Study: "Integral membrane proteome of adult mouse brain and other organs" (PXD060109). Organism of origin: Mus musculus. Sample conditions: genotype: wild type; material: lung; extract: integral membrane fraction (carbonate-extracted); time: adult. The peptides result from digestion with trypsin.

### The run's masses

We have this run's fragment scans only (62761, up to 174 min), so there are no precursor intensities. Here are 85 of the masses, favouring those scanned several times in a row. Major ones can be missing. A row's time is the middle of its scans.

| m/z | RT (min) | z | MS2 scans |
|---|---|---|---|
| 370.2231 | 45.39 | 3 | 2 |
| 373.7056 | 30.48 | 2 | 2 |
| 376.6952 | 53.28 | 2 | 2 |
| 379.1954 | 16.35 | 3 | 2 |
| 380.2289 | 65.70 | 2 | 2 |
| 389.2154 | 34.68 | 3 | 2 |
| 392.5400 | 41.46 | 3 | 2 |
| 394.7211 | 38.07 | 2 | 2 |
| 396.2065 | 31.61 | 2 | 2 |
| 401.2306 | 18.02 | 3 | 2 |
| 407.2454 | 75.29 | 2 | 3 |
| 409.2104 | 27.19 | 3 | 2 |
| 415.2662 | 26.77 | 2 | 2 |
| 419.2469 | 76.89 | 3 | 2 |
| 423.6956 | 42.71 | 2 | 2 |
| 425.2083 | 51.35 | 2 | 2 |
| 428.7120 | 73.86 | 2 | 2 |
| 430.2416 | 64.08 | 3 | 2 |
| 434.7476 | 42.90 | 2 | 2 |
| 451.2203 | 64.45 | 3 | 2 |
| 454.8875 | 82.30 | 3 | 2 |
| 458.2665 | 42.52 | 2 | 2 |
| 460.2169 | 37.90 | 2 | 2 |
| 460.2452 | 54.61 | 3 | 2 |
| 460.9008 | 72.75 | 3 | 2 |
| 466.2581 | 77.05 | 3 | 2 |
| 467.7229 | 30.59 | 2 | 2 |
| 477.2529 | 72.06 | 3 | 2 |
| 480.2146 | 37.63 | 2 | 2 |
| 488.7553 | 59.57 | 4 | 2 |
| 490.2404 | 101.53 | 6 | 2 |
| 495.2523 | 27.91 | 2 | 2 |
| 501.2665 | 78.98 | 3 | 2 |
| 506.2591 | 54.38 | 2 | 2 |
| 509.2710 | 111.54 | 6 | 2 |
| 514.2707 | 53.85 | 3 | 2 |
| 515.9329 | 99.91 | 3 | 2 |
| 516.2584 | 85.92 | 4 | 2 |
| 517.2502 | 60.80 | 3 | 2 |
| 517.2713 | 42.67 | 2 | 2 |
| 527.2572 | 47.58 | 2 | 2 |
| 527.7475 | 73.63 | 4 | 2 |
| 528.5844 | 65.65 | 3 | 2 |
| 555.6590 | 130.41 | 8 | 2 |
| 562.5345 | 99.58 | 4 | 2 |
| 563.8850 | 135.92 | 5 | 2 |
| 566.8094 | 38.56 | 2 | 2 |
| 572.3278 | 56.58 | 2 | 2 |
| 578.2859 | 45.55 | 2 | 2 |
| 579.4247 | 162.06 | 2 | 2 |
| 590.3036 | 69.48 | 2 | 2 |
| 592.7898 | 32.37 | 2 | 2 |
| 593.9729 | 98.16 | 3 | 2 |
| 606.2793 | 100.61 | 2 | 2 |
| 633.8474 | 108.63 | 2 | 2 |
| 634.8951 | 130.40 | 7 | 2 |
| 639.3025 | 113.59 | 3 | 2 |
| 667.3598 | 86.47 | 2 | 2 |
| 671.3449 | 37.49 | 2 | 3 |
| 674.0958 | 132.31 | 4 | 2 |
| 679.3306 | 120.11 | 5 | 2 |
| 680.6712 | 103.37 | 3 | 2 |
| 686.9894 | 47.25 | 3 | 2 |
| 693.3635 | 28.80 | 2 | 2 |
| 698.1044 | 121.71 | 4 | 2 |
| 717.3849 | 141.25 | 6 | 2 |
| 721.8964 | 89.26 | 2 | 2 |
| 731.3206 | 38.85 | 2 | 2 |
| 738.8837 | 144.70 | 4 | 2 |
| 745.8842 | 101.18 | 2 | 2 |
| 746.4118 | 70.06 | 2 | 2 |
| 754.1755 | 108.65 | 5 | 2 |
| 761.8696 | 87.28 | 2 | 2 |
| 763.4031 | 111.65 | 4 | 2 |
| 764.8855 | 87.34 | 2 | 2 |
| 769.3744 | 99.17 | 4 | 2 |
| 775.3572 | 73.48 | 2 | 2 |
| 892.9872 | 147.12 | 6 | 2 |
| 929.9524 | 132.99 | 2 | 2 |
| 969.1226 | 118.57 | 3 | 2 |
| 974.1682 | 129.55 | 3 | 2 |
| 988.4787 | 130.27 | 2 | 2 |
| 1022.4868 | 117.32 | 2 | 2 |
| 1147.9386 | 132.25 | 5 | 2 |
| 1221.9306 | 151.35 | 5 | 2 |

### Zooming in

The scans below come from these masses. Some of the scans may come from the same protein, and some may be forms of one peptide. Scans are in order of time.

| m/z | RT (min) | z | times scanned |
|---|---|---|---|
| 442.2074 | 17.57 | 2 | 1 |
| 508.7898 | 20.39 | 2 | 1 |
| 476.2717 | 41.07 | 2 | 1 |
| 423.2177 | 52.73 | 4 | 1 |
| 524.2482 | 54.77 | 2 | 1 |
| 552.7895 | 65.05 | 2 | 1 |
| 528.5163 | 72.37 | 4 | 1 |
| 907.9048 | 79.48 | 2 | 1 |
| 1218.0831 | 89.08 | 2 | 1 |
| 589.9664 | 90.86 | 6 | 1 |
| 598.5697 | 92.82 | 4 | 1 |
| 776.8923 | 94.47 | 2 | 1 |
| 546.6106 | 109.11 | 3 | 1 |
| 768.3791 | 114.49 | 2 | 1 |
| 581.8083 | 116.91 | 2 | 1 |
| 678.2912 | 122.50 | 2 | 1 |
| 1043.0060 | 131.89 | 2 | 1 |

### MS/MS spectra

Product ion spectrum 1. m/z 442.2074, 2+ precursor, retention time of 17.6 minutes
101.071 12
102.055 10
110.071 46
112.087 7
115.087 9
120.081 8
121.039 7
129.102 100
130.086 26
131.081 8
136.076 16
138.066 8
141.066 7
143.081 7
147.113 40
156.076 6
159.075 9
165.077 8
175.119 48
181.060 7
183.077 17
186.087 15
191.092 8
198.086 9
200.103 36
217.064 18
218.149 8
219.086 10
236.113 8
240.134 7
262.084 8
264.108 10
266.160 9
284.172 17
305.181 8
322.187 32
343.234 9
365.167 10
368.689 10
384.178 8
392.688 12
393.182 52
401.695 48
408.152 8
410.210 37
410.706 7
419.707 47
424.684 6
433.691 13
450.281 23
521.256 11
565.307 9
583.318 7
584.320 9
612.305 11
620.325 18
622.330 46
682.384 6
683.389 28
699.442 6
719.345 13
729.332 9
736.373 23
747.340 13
Fragment assignments: 175.12 -> y1+, 322.19 -> y2+, 450.28 -> y3+, 565.31 -> y4+, 622.33 -> y5+, 736.37 -> y6+, 368.69 -> y6++, 262.08 -> b2+, 719.35 -> y6-NH3+, 198.09 -> b2-CH4SO+, 410.21 -> prec-CH4SO++, 433.69 -> prec-NH3++, 112.09 -> immonium R-NH3, 120.08 -> immonium F
Sequences that fit:
* M(+15.99)NGDKFR (0.99)

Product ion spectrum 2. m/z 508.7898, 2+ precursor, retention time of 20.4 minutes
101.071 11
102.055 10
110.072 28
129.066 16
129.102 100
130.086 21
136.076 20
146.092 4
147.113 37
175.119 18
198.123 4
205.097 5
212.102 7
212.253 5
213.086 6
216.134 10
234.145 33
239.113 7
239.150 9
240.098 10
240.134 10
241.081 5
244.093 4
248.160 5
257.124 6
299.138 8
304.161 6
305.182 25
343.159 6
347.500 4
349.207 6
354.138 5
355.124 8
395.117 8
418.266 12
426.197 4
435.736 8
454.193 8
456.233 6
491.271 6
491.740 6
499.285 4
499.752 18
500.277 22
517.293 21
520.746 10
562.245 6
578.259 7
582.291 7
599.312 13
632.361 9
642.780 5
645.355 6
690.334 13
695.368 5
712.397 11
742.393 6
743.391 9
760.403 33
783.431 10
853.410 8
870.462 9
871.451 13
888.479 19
Fragment assignments: 147.11 -> y1+, 234.15 -> y2+, 305.18 -> y3+, 418.27 -> y4+, 632.36 -> y6+, 888.48 -> y8+, 599.31 -> b5+, 712.40 -> b6+, 783.43 -> b7+, 870.46 -> b8+, 435.74 -> b8++, 129.10 -> y1-H2O+, 130.09 -> y1-NH3+, 216.13 -> y2-H2O+, 743.39 -> y7-NH3+, 871.45 -> y8-NH3+, 239.15 -> b2-H2O+, 240.13 -> b2-NH3+, 582.29 -> b5-NH3+, 695.37 -> b6-NH3+, 500.28 -> prec-NH3++, 343.16 -> int QDV, 101.07 -> immonium Q
Sequences that fit:
* KQQDVIASK (0.99)

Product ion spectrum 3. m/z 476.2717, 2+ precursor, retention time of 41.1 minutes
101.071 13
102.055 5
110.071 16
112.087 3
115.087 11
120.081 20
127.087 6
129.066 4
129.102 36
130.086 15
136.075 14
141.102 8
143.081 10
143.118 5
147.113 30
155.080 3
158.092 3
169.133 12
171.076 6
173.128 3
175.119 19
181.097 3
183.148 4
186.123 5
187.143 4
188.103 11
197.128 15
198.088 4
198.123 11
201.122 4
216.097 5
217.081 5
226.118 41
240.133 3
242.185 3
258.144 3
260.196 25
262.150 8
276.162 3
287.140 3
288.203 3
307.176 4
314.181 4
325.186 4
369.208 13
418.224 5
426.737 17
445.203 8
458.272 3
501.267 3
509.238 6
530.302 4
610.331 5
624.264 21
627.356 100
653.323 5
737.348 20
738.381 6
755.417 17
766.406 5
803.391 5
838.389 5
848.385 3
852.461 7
Fragment assignments: 175.12 -> y1+, 530.30 -> y4+, 627.36 -> y5+, 314.18 -> y5++, 755.42 -> y6+, 852.46 -> y7+, 426.74 -> y7++, 197.13 -> b2+, 325.19 -> b3+, 158.09 -> y1-NH3+, 610.33 -> y5-NH3+, 738.38 -> y6-NH3+, 418.22 -> y7-NH3++, 307.18 -> b3-H2O+, 169.13 -> a2+, 101.07 -> immonium Q, 112.09 -> immonium R-NH3
Sequences that fit:
* VPQPLNQR (0.99)

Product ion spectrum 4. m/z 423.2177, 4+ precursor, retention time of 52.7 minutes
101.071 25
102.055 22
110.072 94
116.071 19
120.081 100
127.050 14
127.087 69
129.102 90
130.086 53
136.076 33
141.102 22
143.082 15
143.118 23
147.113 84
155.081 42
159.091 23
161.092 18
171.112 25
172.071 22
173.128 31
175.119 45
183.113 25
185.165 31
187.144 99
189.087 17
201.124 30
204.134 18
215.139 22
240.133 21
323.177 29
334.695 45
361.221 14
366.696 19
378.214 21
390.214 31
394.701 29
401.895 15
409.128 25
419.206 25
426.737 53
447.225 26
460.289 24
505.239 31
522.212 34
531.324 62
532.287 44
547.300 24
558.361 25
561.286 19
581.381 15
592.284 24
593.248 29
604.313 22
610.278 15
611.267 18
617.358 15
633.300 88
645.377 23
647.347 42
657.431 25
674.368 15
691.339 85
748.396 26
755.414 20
Fragment assignments: 175.12 -> y1+, 361.22 -> y3+, 460.29 -> y4+, 531.32 -> y5+, 334.70 -> y6++, 755.41 -> y7+, 378.21 -> y7++, 426.74 -> y8++, 611.27 -> b5+, 409.13 -> b3-H2O+, 522.21 -> b4-H2O+, 593.25 -> b5-H2O+, 102.06 -> a1+, 101.07 -> immonium Q, 110.07 -> immonium H
Sequences that fit:
* EC(+57.02)HLAQVPSHAVVSR (0.99)

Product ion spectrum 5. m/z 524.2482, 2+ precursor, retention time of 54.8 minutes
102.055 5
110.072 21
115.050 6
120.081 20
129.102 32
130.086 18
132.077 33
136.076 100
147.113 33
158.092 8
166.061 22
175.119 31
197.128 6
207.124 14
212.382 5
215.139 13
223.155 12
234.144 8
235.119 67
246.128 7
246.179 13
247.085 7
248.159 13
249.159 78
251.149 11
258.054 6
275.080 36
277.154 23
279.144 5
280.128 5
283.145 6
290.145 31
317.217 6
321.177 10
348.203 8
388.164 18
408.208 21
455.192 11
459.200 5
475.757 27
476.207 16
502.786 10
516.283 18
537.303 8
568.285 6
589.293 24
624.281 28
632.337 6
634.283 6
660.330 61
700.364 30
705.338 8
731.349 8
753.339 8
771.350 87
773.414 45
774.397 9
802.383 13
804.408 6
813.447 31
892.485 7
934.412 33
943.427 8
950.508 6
Fragment assignments: 175.12 -> y1+, 290.15 -> y2+, 476.21 -> y4+, 589.29 -> y5+, 660.33 -> y6+, 773.41 -> y7+, 275.08 -> b2+, 388.16 -> b3+, 459.20 -> b4+, 158.09 -> y1-NH3+, 258.05 -> b2-NH3+, 247.09 -> a2+
Sequences that fit:
* NC(+57.02)LALADDR (0.99)

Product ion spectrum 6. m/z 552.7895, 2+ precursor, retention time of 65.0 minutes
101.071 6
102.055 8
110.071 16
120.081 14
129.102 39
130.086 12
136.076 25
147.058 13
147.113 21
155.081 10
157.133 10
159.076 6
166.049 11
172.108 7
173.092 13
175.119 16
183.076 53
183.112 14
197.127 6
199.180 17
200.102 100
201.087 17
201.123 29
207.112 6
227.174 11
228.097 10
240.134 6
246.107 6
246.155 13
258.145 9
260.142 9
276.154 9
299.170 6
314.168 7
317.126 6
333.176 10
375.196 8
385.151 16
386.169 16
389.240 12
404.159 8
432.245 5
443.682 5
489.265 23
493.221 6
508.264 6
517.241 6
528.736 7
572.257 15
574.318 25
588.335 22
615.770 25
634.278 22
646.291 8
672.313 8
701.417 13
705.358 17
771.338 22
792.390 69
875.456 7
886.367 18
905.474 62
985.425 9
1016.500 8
Fragment assignments: 147.11 -> y1+, 276.15 -> y2+, 389.24 -> y3+, 574.32 -> y5+, 705.36 -> y6+, 792.39 -> y7+, 905.47 -> y8+, 200.10 -> b2+, 129.10 -> y1-H2O+, 130.09 -> y1-NH3+, 258.15 -> y2-H2O+, 1016.50 -> y9-NH3+, 508.26 -> y9-H2O++, 183.08 -> b2-NH3+, 172.11 -> a2+, 299.17 -> int GQL, 317.13 -> int MGQ, 404.16 -> int SMGQ, 101.07 -> immonium Q, 102.06 -> immonium E
Sequences that fit:
* AQISMGQLEK (0.99)
Looks chimeric with: EALLSSAVDHGSDEAR/3 at m/z 552.93, with 175.12 -> y1+, 201.09 -> b2+, 246.16 -> y2+, 314.17 -> b3+, 375.20 -> y3+, 634.28 -> y6+, 771.34 -> y7+, 886.37 -> y8+, 985.43 -> y9+

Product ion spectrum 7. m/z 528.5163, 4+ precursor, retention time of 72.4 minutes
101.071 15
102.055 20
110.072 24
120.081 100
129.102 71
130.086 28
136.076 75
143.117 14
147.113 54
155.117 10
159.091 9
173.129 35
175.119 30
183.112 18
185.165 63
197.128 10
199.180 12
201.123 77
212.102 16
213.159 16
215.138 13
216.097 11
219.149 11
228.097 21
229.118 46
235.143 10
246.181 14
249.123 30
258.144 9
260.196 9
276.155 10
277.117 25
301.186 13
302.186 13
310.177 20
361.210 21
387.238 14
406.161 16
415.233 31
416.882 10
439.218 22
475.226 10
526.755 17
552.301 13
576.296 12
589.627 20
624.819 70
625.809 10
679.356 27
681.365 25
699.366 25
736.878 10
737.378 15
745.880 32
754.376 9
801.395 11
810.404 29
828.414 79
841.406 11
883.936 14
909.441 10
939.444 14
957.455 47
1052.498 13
Fragment assignments: 147.11 -> y1+, 310.18 -> y2+, 909.44 -> y7+, 576.30 -> y9++, 624.82 -> y10++, 416.88 -> y10+++, 681.37 -> y11++, 745.88 -> y12++, 810.40 -> y13++, 883.94 -> y14++, 589.63 -> y14+++, 129.10 -> y1-H2O+, 130.09 -> y1-NH3+, 736.88 -> y12-H2O++, 801.40 -> y13-H2O++, 228.10 -> b3-H2O+, 406.16 -> int FEE, 101.07 -> immonium Q, 102.06 -> immonium E, 120.08 -> immonium F, 136.08 -> immonium Y, 737.38 -> y12-H2O++ iso1
Sequences that fit:
* GSTVFEELPNKAERDQYK (0.99)

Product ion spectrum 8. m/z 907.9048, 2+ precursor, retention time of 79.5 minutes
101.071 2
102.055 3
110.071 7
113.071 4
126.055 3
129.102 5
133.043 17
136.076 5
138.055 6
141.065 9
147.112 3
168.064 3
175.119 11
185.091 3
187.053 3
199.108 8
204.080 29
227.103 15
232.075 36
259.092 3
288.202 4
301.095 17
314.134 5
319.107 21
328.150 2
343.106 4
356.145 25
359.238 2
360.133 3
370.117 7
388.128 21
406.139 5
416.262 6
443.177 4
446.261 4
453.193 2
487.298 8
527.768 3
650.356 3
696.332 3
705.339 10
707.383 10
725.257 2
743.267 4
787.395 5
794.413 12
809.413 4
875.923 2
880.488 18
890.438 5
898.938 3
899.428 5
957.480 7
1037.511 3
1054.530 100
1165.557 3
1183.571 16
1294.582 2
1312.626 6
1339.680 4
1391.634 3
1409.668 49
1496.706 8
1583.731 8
Fragment assignments: 175.12 -> y1+, 288.20 -> y2+, 359.24 -> y3+, 416.26 -> y4+, 487.30 -> y5+, 650.36 -> y6+, 707.38 -> y7+, 794.41 -> y8+, 957.48 -> y9+, 1054.53 -> y10+, 527.77 -> y10++, 1183.57 -> y11+, 1312.63 -> y12+, 1409.67 -> y13+, 705.34 -> y13++, 1496.71 -> y14+, 1583.73 -> y15+, 232.08 -> b2+, 319.11 -> b3+, 406.14 -> b4+, 1037.51 -> y10-NH3+, 1165.56 -> y11-H2O+, 696.33 -> y13-H2O++, 301.10 -> b3-H2O+, 388.13 -> b4-H2O+, 743.27 -> b7-H2O+, 133.04 -> a1+, 204.08 -> a2+, 185.09 -> int SP, 199.11 -> int PE-CO, 227.10 -> int PE, 259.09 -> int EE, 314.13 -> int SPE, 356.15 -> int PEE, 443.18 -> int SPEE, 102.06 -> immonium E, 136.08 -> immonium Y
Sequences that fit:
* C(+57.02)ASSPEEPYSGYAGALR (0.99)

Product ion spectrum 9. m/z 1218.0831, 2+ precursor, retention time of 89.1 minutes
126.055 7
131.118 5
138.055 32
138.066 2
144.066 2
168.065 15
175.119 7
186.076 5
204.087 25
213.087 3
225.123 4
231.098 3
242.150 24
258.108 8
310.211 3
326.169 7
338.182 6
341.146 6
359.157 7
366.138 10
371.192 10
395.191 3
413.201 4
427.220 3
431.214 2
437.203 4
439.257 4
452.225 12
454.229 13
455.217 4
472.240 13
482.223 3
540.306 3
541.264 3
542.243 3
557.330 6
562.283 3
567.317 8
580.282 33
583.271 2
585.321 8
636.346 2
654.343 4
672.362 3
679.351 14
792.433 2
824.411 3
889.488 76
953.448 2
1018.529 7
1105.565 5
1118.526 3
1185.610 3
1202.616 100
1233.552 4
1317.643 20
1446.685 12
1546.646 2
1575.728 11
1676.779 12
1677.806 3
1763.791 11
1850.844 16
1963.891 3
Fragment assignments: 175.12 -> y1+, 338.18 -> y2+, 452.23 -> y3+, 580.28 -> y4+, 679.35 -> y5+, 792.43 -> y6+, 889.49 -> y7+, 1018.53 -> y8+, 1105.57 -> y9+, 1202.62 -> y10+, 1317.64 -> y11+, 1446.69 -> y12+, 1575.73 -> y13+, 1676.78 -> y14+, 1763.79 -> y15+, 1850.84 -> y16+, 242.15 -> b2+, 371.19 -> b3+, 472.24 -> b4+, 585.32 -> b5+, 672.36 -> b6+, 1118.53 -> b10+, 1233.55 -> b11+, 225.12 -> b2-NH3+, 454.23 -> b4-H2O+, 455.22 -> b4-NH3+, 567.32 -> b5-H2O+, 654.34 -> b6-H2O+, 557.33 -> a5+, 213.09 -> int DP, 231.10 -> int ET, 258.11 -> int QE, 310.21 -> int PLV, 341.15 -> int QET-H2O, 359.16 -> int QET, 427.22 -> int SEPL, 431.21 -> int ETLS, 439.26 -> int EPLV
Sequences that fit:
* LQETLSSTEEDPSEPLVQNYR (0.99)

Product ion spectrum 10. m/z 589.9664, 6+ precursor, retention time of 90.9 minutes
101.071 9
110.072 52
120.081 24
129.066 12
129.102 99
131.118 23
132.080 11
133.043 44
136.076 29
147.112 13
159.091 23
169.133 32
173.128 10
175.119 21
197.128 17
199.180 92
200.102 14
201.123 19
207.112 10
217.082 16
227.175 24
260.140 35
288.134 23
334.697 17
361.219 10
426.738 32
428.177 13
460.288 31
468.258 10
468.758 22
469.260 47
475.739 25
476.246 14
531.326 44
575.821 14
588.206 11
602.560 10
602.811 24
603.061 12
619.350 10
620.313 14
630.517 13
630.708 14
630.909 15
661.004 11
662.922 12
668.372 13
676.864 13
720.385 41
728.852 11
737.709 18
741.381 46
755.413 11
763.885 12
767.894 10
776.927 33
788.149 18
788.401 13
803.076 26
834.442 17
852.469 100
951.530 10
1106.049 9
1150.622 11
Against scan 4, this peptide measures about 1844.91 Da heavier. Recurring here: scan 4's y1+, y3+, y4+, y5+, y6++, y7+ and y8++.
Fragment assignments: 175.12 -> y1+, 361.22 -> y3+, 460.29 -> y4+, 531.33 -> y5+, 334.70 -> y6++, 755.41 -> y7+, 852.47 -> y8+, 426.74 -> y8++, 951.53 -> y9+, 1150.62 -> y11+, 575.82 -> y11++, 661.00 -> y17+++, 1106.05 -> y19++, 737.71 -> y19+++, 803.08 -> y21+++, 227.18 -> b2+, 199.18 -> a2+, 169.13 -> int PV-CO, 173.13 -> int VT-CO, 197.13 -> int PV, 200.10 -> int AQ, 201.12 -> int VT, 260.14 -> int TW-CO, 288.13 -> int TW, 428.18 -> int PDNT, 101.07 -> immonium Q, 110.07 -> immonium H, 133.04 -> immonium C(cam), 136.08 -> immonium Y, 159.09 -> immonium W
Sequences that fit:
* LLC(+57.02)PDNTWKPVTEYKEC(+57.02)HLAQVPSHAVVSR (0.90)

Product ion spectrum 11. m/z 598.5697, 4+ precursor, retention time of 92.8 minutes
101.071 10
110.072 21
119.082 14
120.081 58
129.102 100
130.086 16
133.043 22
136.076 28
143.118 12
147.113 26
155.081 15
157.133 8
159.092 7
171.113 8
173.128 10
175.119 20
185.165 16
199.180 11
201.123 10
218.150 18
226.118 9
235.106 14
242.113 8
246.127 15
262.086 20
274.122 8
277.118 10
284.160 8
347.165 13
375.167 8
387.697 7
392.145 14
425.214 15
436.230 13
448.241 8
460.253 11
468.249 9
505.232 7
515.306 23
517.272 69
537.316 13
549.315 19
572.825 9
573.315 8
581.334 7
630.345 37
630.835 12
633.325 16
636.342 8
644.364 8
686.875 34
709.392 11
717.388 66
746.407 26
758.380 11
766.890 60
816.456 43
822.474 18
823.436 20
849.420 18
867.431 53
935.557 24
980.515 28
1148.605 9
Fragment assignments: 147.11 -> y1+, 218.15 -> y2+, 448.24 -> y4+, 644.36 -> y6+, 515.31 -> y9++, 572.83 -> y10++, 686.88 -> y12++, 766.89 -> y13++, 823.44 -> y14++, 633.33 -> b5+, 746.41 -> b6+, 129.10 -> y1-H2O+, 130.09 -> y1-NH3+, 201.12 -> y2-NH3+, 758.38 -> y13-NH3++, 392.15 -> int DFE, 505.23 -> int DFEL, 120.08 -> immonium F, 133.04 -> immonium C(cam)
Sequences that fit:
* LKDFELLC(+57.02)LDDTRKPVTEAK (0.99)
Looks chimeric with: HAQVISSSGIVSLGIGDR/3 at m/z 599.33, with 175.12 -> y1+, 347.17 -> y3+, 436.23 -> b4+, 460.25 -> y4+, 517.27 -> y5+, 549.32 -> b5+, 636.34 -> b6+, 717.39 -> y7+, 816.46 -> y8+, 867.43 -> b9+, 980.52 -> b10+

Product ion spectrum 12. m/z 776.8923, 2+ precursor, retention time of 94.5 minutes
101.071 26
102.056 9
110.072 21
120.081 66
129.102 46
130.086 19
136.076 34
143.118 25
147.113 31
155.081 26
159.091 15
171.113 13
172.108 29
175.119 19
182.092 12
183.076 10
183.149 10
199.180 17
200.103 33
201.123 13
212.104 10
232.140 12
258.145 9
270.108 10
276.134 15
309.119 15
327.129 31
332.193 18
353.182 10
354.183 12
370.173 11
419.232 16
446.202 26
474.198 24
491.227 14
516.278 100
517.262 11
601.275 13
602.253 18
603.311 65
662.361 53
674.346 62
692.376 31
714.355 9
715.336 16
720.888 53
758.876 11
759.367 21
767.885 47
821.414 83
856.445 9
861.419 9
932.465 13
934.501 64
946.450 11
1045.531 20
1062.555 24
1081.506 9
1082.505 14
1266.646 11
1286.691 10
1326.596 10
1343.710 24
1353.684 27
Fragment assignments: 147.11 -> y1+, 332.19 -> y3+, 419.23 -> y4+, 516.28 -> y5+, 603.31 -> y6+, 674.35 -> y7+, 821.41 -> y8+, 934.50 -> y9+, 1062.56 -> y10+, 1266.65 -> y12+, 1353.68 -> y13+, 200.10 -> b2+, 491.23 -> b5+, 129.10 -> y1-H2O+, 130.09 -> y1-NH3+, 258.15 -> y2-NH3+, 1045.53 -> y10-NH3+, 182.09 -> b2-H2O+, 183.08 -> b2-NH3+, 270.11 -> b3-NH3+, 327.13 -> b4-NH3+, 474.20 -> b5-NH3+, 601.28 -> b6-H2O+, 602.25 -> b6-NH3+, 714.36 -> b7-H2O+, 715.34 -> b7-NH3+, 861.42 -> b8-H2O+, 932.47 -> b9-H2O+, 101.07 -> a1+, 172.11 -> a2+, 767.89 -> prec-H2O++, 276.13 -> int FQ, 370.17 -> int PSGQ, 120.08 -> immonium F
Sequences that fit:
* QASGFQLFASPSGQK (0.99)

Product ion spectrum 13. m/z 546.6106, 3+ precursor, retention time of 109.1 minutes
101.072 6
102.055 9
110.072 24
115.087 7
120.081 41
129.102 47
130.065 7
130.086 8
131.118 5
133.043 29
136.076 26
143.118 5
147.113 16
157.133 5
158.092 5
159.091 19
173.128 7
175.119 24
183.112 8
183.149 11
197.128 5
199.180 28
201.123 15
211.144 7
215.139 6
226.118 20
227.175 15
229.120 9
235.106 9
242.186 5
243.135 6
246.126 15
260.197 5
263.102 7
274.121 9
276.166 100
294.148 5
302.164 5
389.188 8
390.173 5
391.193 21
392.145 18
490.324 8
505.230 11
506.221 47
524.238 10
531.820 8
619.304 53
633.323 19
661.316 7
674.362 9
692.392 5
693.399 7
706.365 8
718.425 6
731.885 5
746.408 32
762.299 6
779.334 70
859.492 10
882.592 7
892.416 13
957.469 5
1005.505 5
Relative to scan 11, this peptide measures about 753.44 Da lighter. Recurring here: that scan's b5+ and b6+. Shifted by that mass, divided by the ion's charge: scan 11's y13++ to 390.17 (y6++ here).
Fragment assignments: 175.12 -> y1+, 276.17 -> y2+, 391.19 -> y3+, 506.22 -> y4+, 619.30 -> y5+, 779.33 -> y6+, 390.17 -> y6++, 892.42 -> y7+, 1005.51 -> y8+, 242.19 -> b2+, 633.32 -> b5+, 746.41 -> b6+, 859.49 -> b7+, 158.09 -> y1-NH3+, 199.18 -> int LL-CO, 201.12 -> int LD-CO, 215.14 -> int EL-CO, 227.18 -> int LL, 229.12 -> int LD, 235.11 -> int DF-CO, 243.14 -> int EL, 246.13 -> int LC(+57.02)-CO, 263.10 -> int DF, 274.12 -> int LC(+57.02), 392.15 -> int DFE, 505.23 -> int DFEL, 102.06 -> immonium E, 120.08 -> immonium F, 133.04 -> immonium C(cam)
Sequences that fit:
* LKDFELLC(+57.02)LDDTR (0.99)

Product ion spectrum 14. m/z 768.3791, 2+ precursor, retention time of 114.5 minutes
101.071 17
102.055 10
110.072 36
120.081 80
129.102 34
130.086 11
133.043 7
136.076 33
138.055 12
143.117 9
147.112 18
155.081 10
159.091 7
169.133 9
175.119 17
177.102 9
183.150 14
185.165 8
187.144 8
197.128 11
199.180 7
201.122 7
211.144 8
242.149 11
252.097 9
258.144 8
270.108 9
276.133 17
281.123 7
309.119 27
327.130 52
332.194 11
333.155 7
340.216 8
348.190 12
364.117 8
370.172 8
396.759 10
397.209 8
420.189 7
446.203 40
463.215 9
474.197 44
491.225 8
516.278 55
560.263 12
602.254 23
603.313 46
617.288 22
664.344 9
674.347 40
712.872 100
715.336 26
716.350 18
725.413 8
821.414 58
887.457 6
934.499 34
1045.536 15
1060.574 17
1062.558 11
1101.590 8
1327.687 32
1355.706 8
Relative to scan 12, this peptide measures about 17.03 Da lighter. The peaks in common include that scan's y1+, y3+, y5+, y6+, y7+, y8+, y9+ and y10+. Shifted by that mass: that scan's b5+ to 474.20.
Fragment assignments: 147.11 -> y1+, 332.19 -> y3+, 516.28 -> y5+, 603.31 -> y6+, 674.35 -> y7+, 821.41 -> y8+, 934.50 -> y9+, 1062.56 -> y10+, 270.11 -> b3+, 327.13 -> b4+, 474.20 -> b5+, 602.25 -> b6+, 715.34 -> b7+, 129.10 -> y1-H2O+, 130.09 -> y1-NH3+, 258.14 -> y2-NH3+, 1045.54 -> y10-NH3+, 252.10 -> b3-H2O+, 309.12 -> b4-H2O+, 155.08 -> a2+, 446.20 -> a5+, 242.15 -> int QL, 276.13 -> int FQ, 333.16 -> int GFQ, 370.17 -> int PSGQ, 420.19 -> int SGFQ, 101.07 -> immonium Q, 120.08 -> immonium F
Sequences that fit:
* (-17.03)-QASGFQLFASPSGQK (0.99)

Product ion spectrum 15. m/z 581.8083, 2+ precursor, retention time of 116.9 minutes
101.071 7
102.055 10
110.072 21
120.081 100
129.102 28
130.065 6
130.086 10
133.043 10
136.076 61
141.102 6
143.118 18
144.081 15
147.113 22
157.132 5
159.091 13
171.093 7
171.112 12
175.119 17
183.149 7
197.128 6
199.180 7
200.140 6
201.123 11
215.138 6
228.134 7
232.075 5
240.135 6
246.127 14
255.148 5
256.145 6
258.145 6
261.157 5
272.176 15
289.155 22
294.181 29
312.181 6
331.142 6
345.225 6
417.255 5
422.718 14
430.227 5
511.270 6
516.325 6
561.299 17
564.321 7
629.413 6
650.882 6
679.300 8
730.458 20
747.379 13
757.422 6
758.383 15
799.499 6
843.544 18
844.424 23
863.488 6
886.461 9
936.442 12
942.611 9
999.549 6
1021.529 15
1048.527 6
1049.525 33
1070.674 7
Fragment assignments: -
Sequences that fit: not identified

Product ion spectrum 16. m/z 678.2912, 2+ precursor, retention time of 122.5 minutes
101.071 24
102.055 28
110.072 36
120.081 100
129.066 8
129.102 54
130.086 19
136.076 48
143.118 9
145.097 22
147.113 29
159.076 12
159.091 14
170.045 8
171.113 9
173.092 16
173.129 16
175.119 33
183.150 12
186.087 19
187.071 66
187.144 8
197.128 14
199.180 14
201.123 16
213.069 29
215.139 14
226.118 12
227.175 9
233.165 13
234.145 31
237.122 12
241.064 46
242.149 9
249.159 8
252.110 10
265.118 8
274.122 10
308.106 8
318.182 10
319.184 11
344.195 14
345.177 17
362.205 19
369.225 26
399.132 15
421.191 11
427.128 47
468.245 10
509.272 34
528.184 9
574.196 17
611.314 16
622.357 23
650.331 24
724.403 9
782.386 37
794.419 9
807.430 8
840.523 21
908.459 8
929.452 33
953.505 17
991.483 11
Fragment assignments: 147.11 -> y1+, 234.15 -> y2+, 362.21 -> y3+, 509.27 -> y4+, 622.36 -> y5+, 782.39 -> y6+, 929.45 -> y7+, 241.06 -> b2+, 427.13 -> b4+, 574.20 -> b5+, 129.10 -> y1-H2O+, 130.09 -> y1-NH3+, 344.20 -> y3-H2O+, 345.18 -> y3-NH3+, 213.07 -> a2+, 399.13 -> a4+, 421.19 -> int FC(+57.02)L, 101.07 -> immonium Q, 102.06 -> immonium E, 120.08 -> immonium F
Sequences that fit:
* C(+39.99)PGEFC(+57.02)LFQSK (0.75)
* none of these (0.25)

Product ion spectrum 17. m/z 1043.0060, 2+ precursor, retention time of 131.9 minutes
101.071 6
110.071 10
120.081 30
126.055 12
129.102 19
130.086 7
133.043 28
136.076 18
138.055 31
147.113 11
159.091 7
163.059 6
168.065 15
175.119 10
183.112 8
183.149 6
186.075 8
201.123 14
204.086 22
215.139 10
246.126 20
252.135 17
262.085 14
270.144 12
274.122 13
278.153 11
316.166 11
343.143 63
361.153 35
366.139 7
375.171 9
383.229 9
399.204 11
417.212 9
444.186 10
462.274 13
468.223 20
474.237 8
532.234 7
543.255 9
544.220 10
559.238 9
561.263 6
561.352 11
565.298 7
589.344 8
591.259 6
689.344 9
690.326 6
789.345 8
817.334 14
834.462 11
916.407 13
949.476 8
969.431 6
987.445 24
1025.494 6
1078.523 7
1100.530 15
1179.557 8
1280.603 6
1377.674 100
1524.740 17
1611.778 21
Fragment assignments: 147.11 -> y1+, 278.15 -> y2+, 462.27 -> y4+, 561.35 -> y5+, 834.46 -> y7+, 949.48 -> y8+, 1078.52 -> y9+, 1179.56 -> y10+, 1280.60 -> y11+, 1377.67 -> y12+, 689.34 -> y12++, 1524.74 -> y13+, 1611.78 -> y14+, 201.12 -> b2+, 361.15 -> b3+, 474.24 -> b4+, 561.26 -> b5+, 129.10 -> y1-H2O+, 130.09 -> y1-NH3+, 183.11 -> b2-H2O+, 343.14 -> b3-H2O+, 543.26 -> b5-H2O+, 690.33 -> b6-H2O+, 246.13 -> int C(+57.02)I-CO, 262.09 -> int TC(+57.02), 274.12 -> int C(+57.02)I, 316.17 -> int AIM, 375.17 -> int TC(+57.02)I, 544.22 -> int PTTED, 120.08 -> immonium F, 133.04 -> immonium C(cam)
Sequences that fit:
* VTC(+57.02)ISFPTTEDC(+57.02)IVAIMK (0.99)

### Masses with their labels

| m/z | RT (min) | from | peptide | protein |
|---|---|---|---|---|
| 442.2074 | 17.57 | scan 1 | M(+15.99)NGDKFR | Magt1 (or a close relative) |
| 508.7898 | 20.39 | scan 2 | KQQDVIASK | Ltf |
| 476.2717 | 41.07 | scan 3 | VPQPLNQR | Ca14 |
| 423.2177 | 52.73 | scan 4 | EC(+57.02)HLAQVPSHAVVSR | Ltf |
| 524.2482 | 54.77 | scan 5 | NC(+57.02)LALADDR | Macroh2a1 |
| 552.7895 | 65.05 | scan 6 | AQISMGQLEK | Ca14 |
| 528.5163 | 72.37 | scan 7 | GSTVFEELPNKAERDQYK | Ltf |
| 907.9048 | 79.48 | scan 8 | C(+57.02)ASSPEEPYSGYAGALR | Ltf |
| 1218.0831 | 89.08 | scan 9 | LQETLSSTEEDPSEPLVQNYR | Ca14 |
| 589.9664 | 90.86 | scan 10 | LLC(+57.02)PDNTWKPVTEYKEC(+57.02)HLAQVPSHAVVSR | Ltf |
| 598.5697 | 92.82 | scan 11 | LKDFELLC(+57.02)LDDTRKPVTEAK | Ltf |
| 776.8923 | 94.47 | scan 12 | QASGFQLFASPSGQK | Ltf |
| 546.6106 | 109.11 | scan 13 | LKDFELLC(+57.02)LDDTR | Ltf |
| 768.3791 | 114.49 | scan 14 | (-17.03)-QASGFQLFASPSGQK | Ltf |
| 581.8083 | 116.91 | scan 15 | unknown | - |
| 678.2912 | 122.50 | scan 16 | C(+39.99)PGEFC(+57.02)LFQSK (uncertain) | Ltf, if the peptide is right |
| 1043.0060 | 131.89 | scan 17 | VTC(+57.02)ISFPTTEDC(+57.02)IVAIMK | Ltf |

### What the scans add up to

- Scans 2, 4, 7, 8, 10, 11, 12, 13, 14 and 17: 9 peptides of Lactotransferrin (Ltf, P08071). These scans cover residues 199-215, 229-276, 300-314, 352-360, 387-404 and 584-603 of its 707 residues. Scan 16 may belong here too.
- Scans 3, 6 and 9: 3 peptides of Carbonic anhydrase 14 (Ca14, Q9WVT6). These scans cover residues 234-272 of its 337 residues.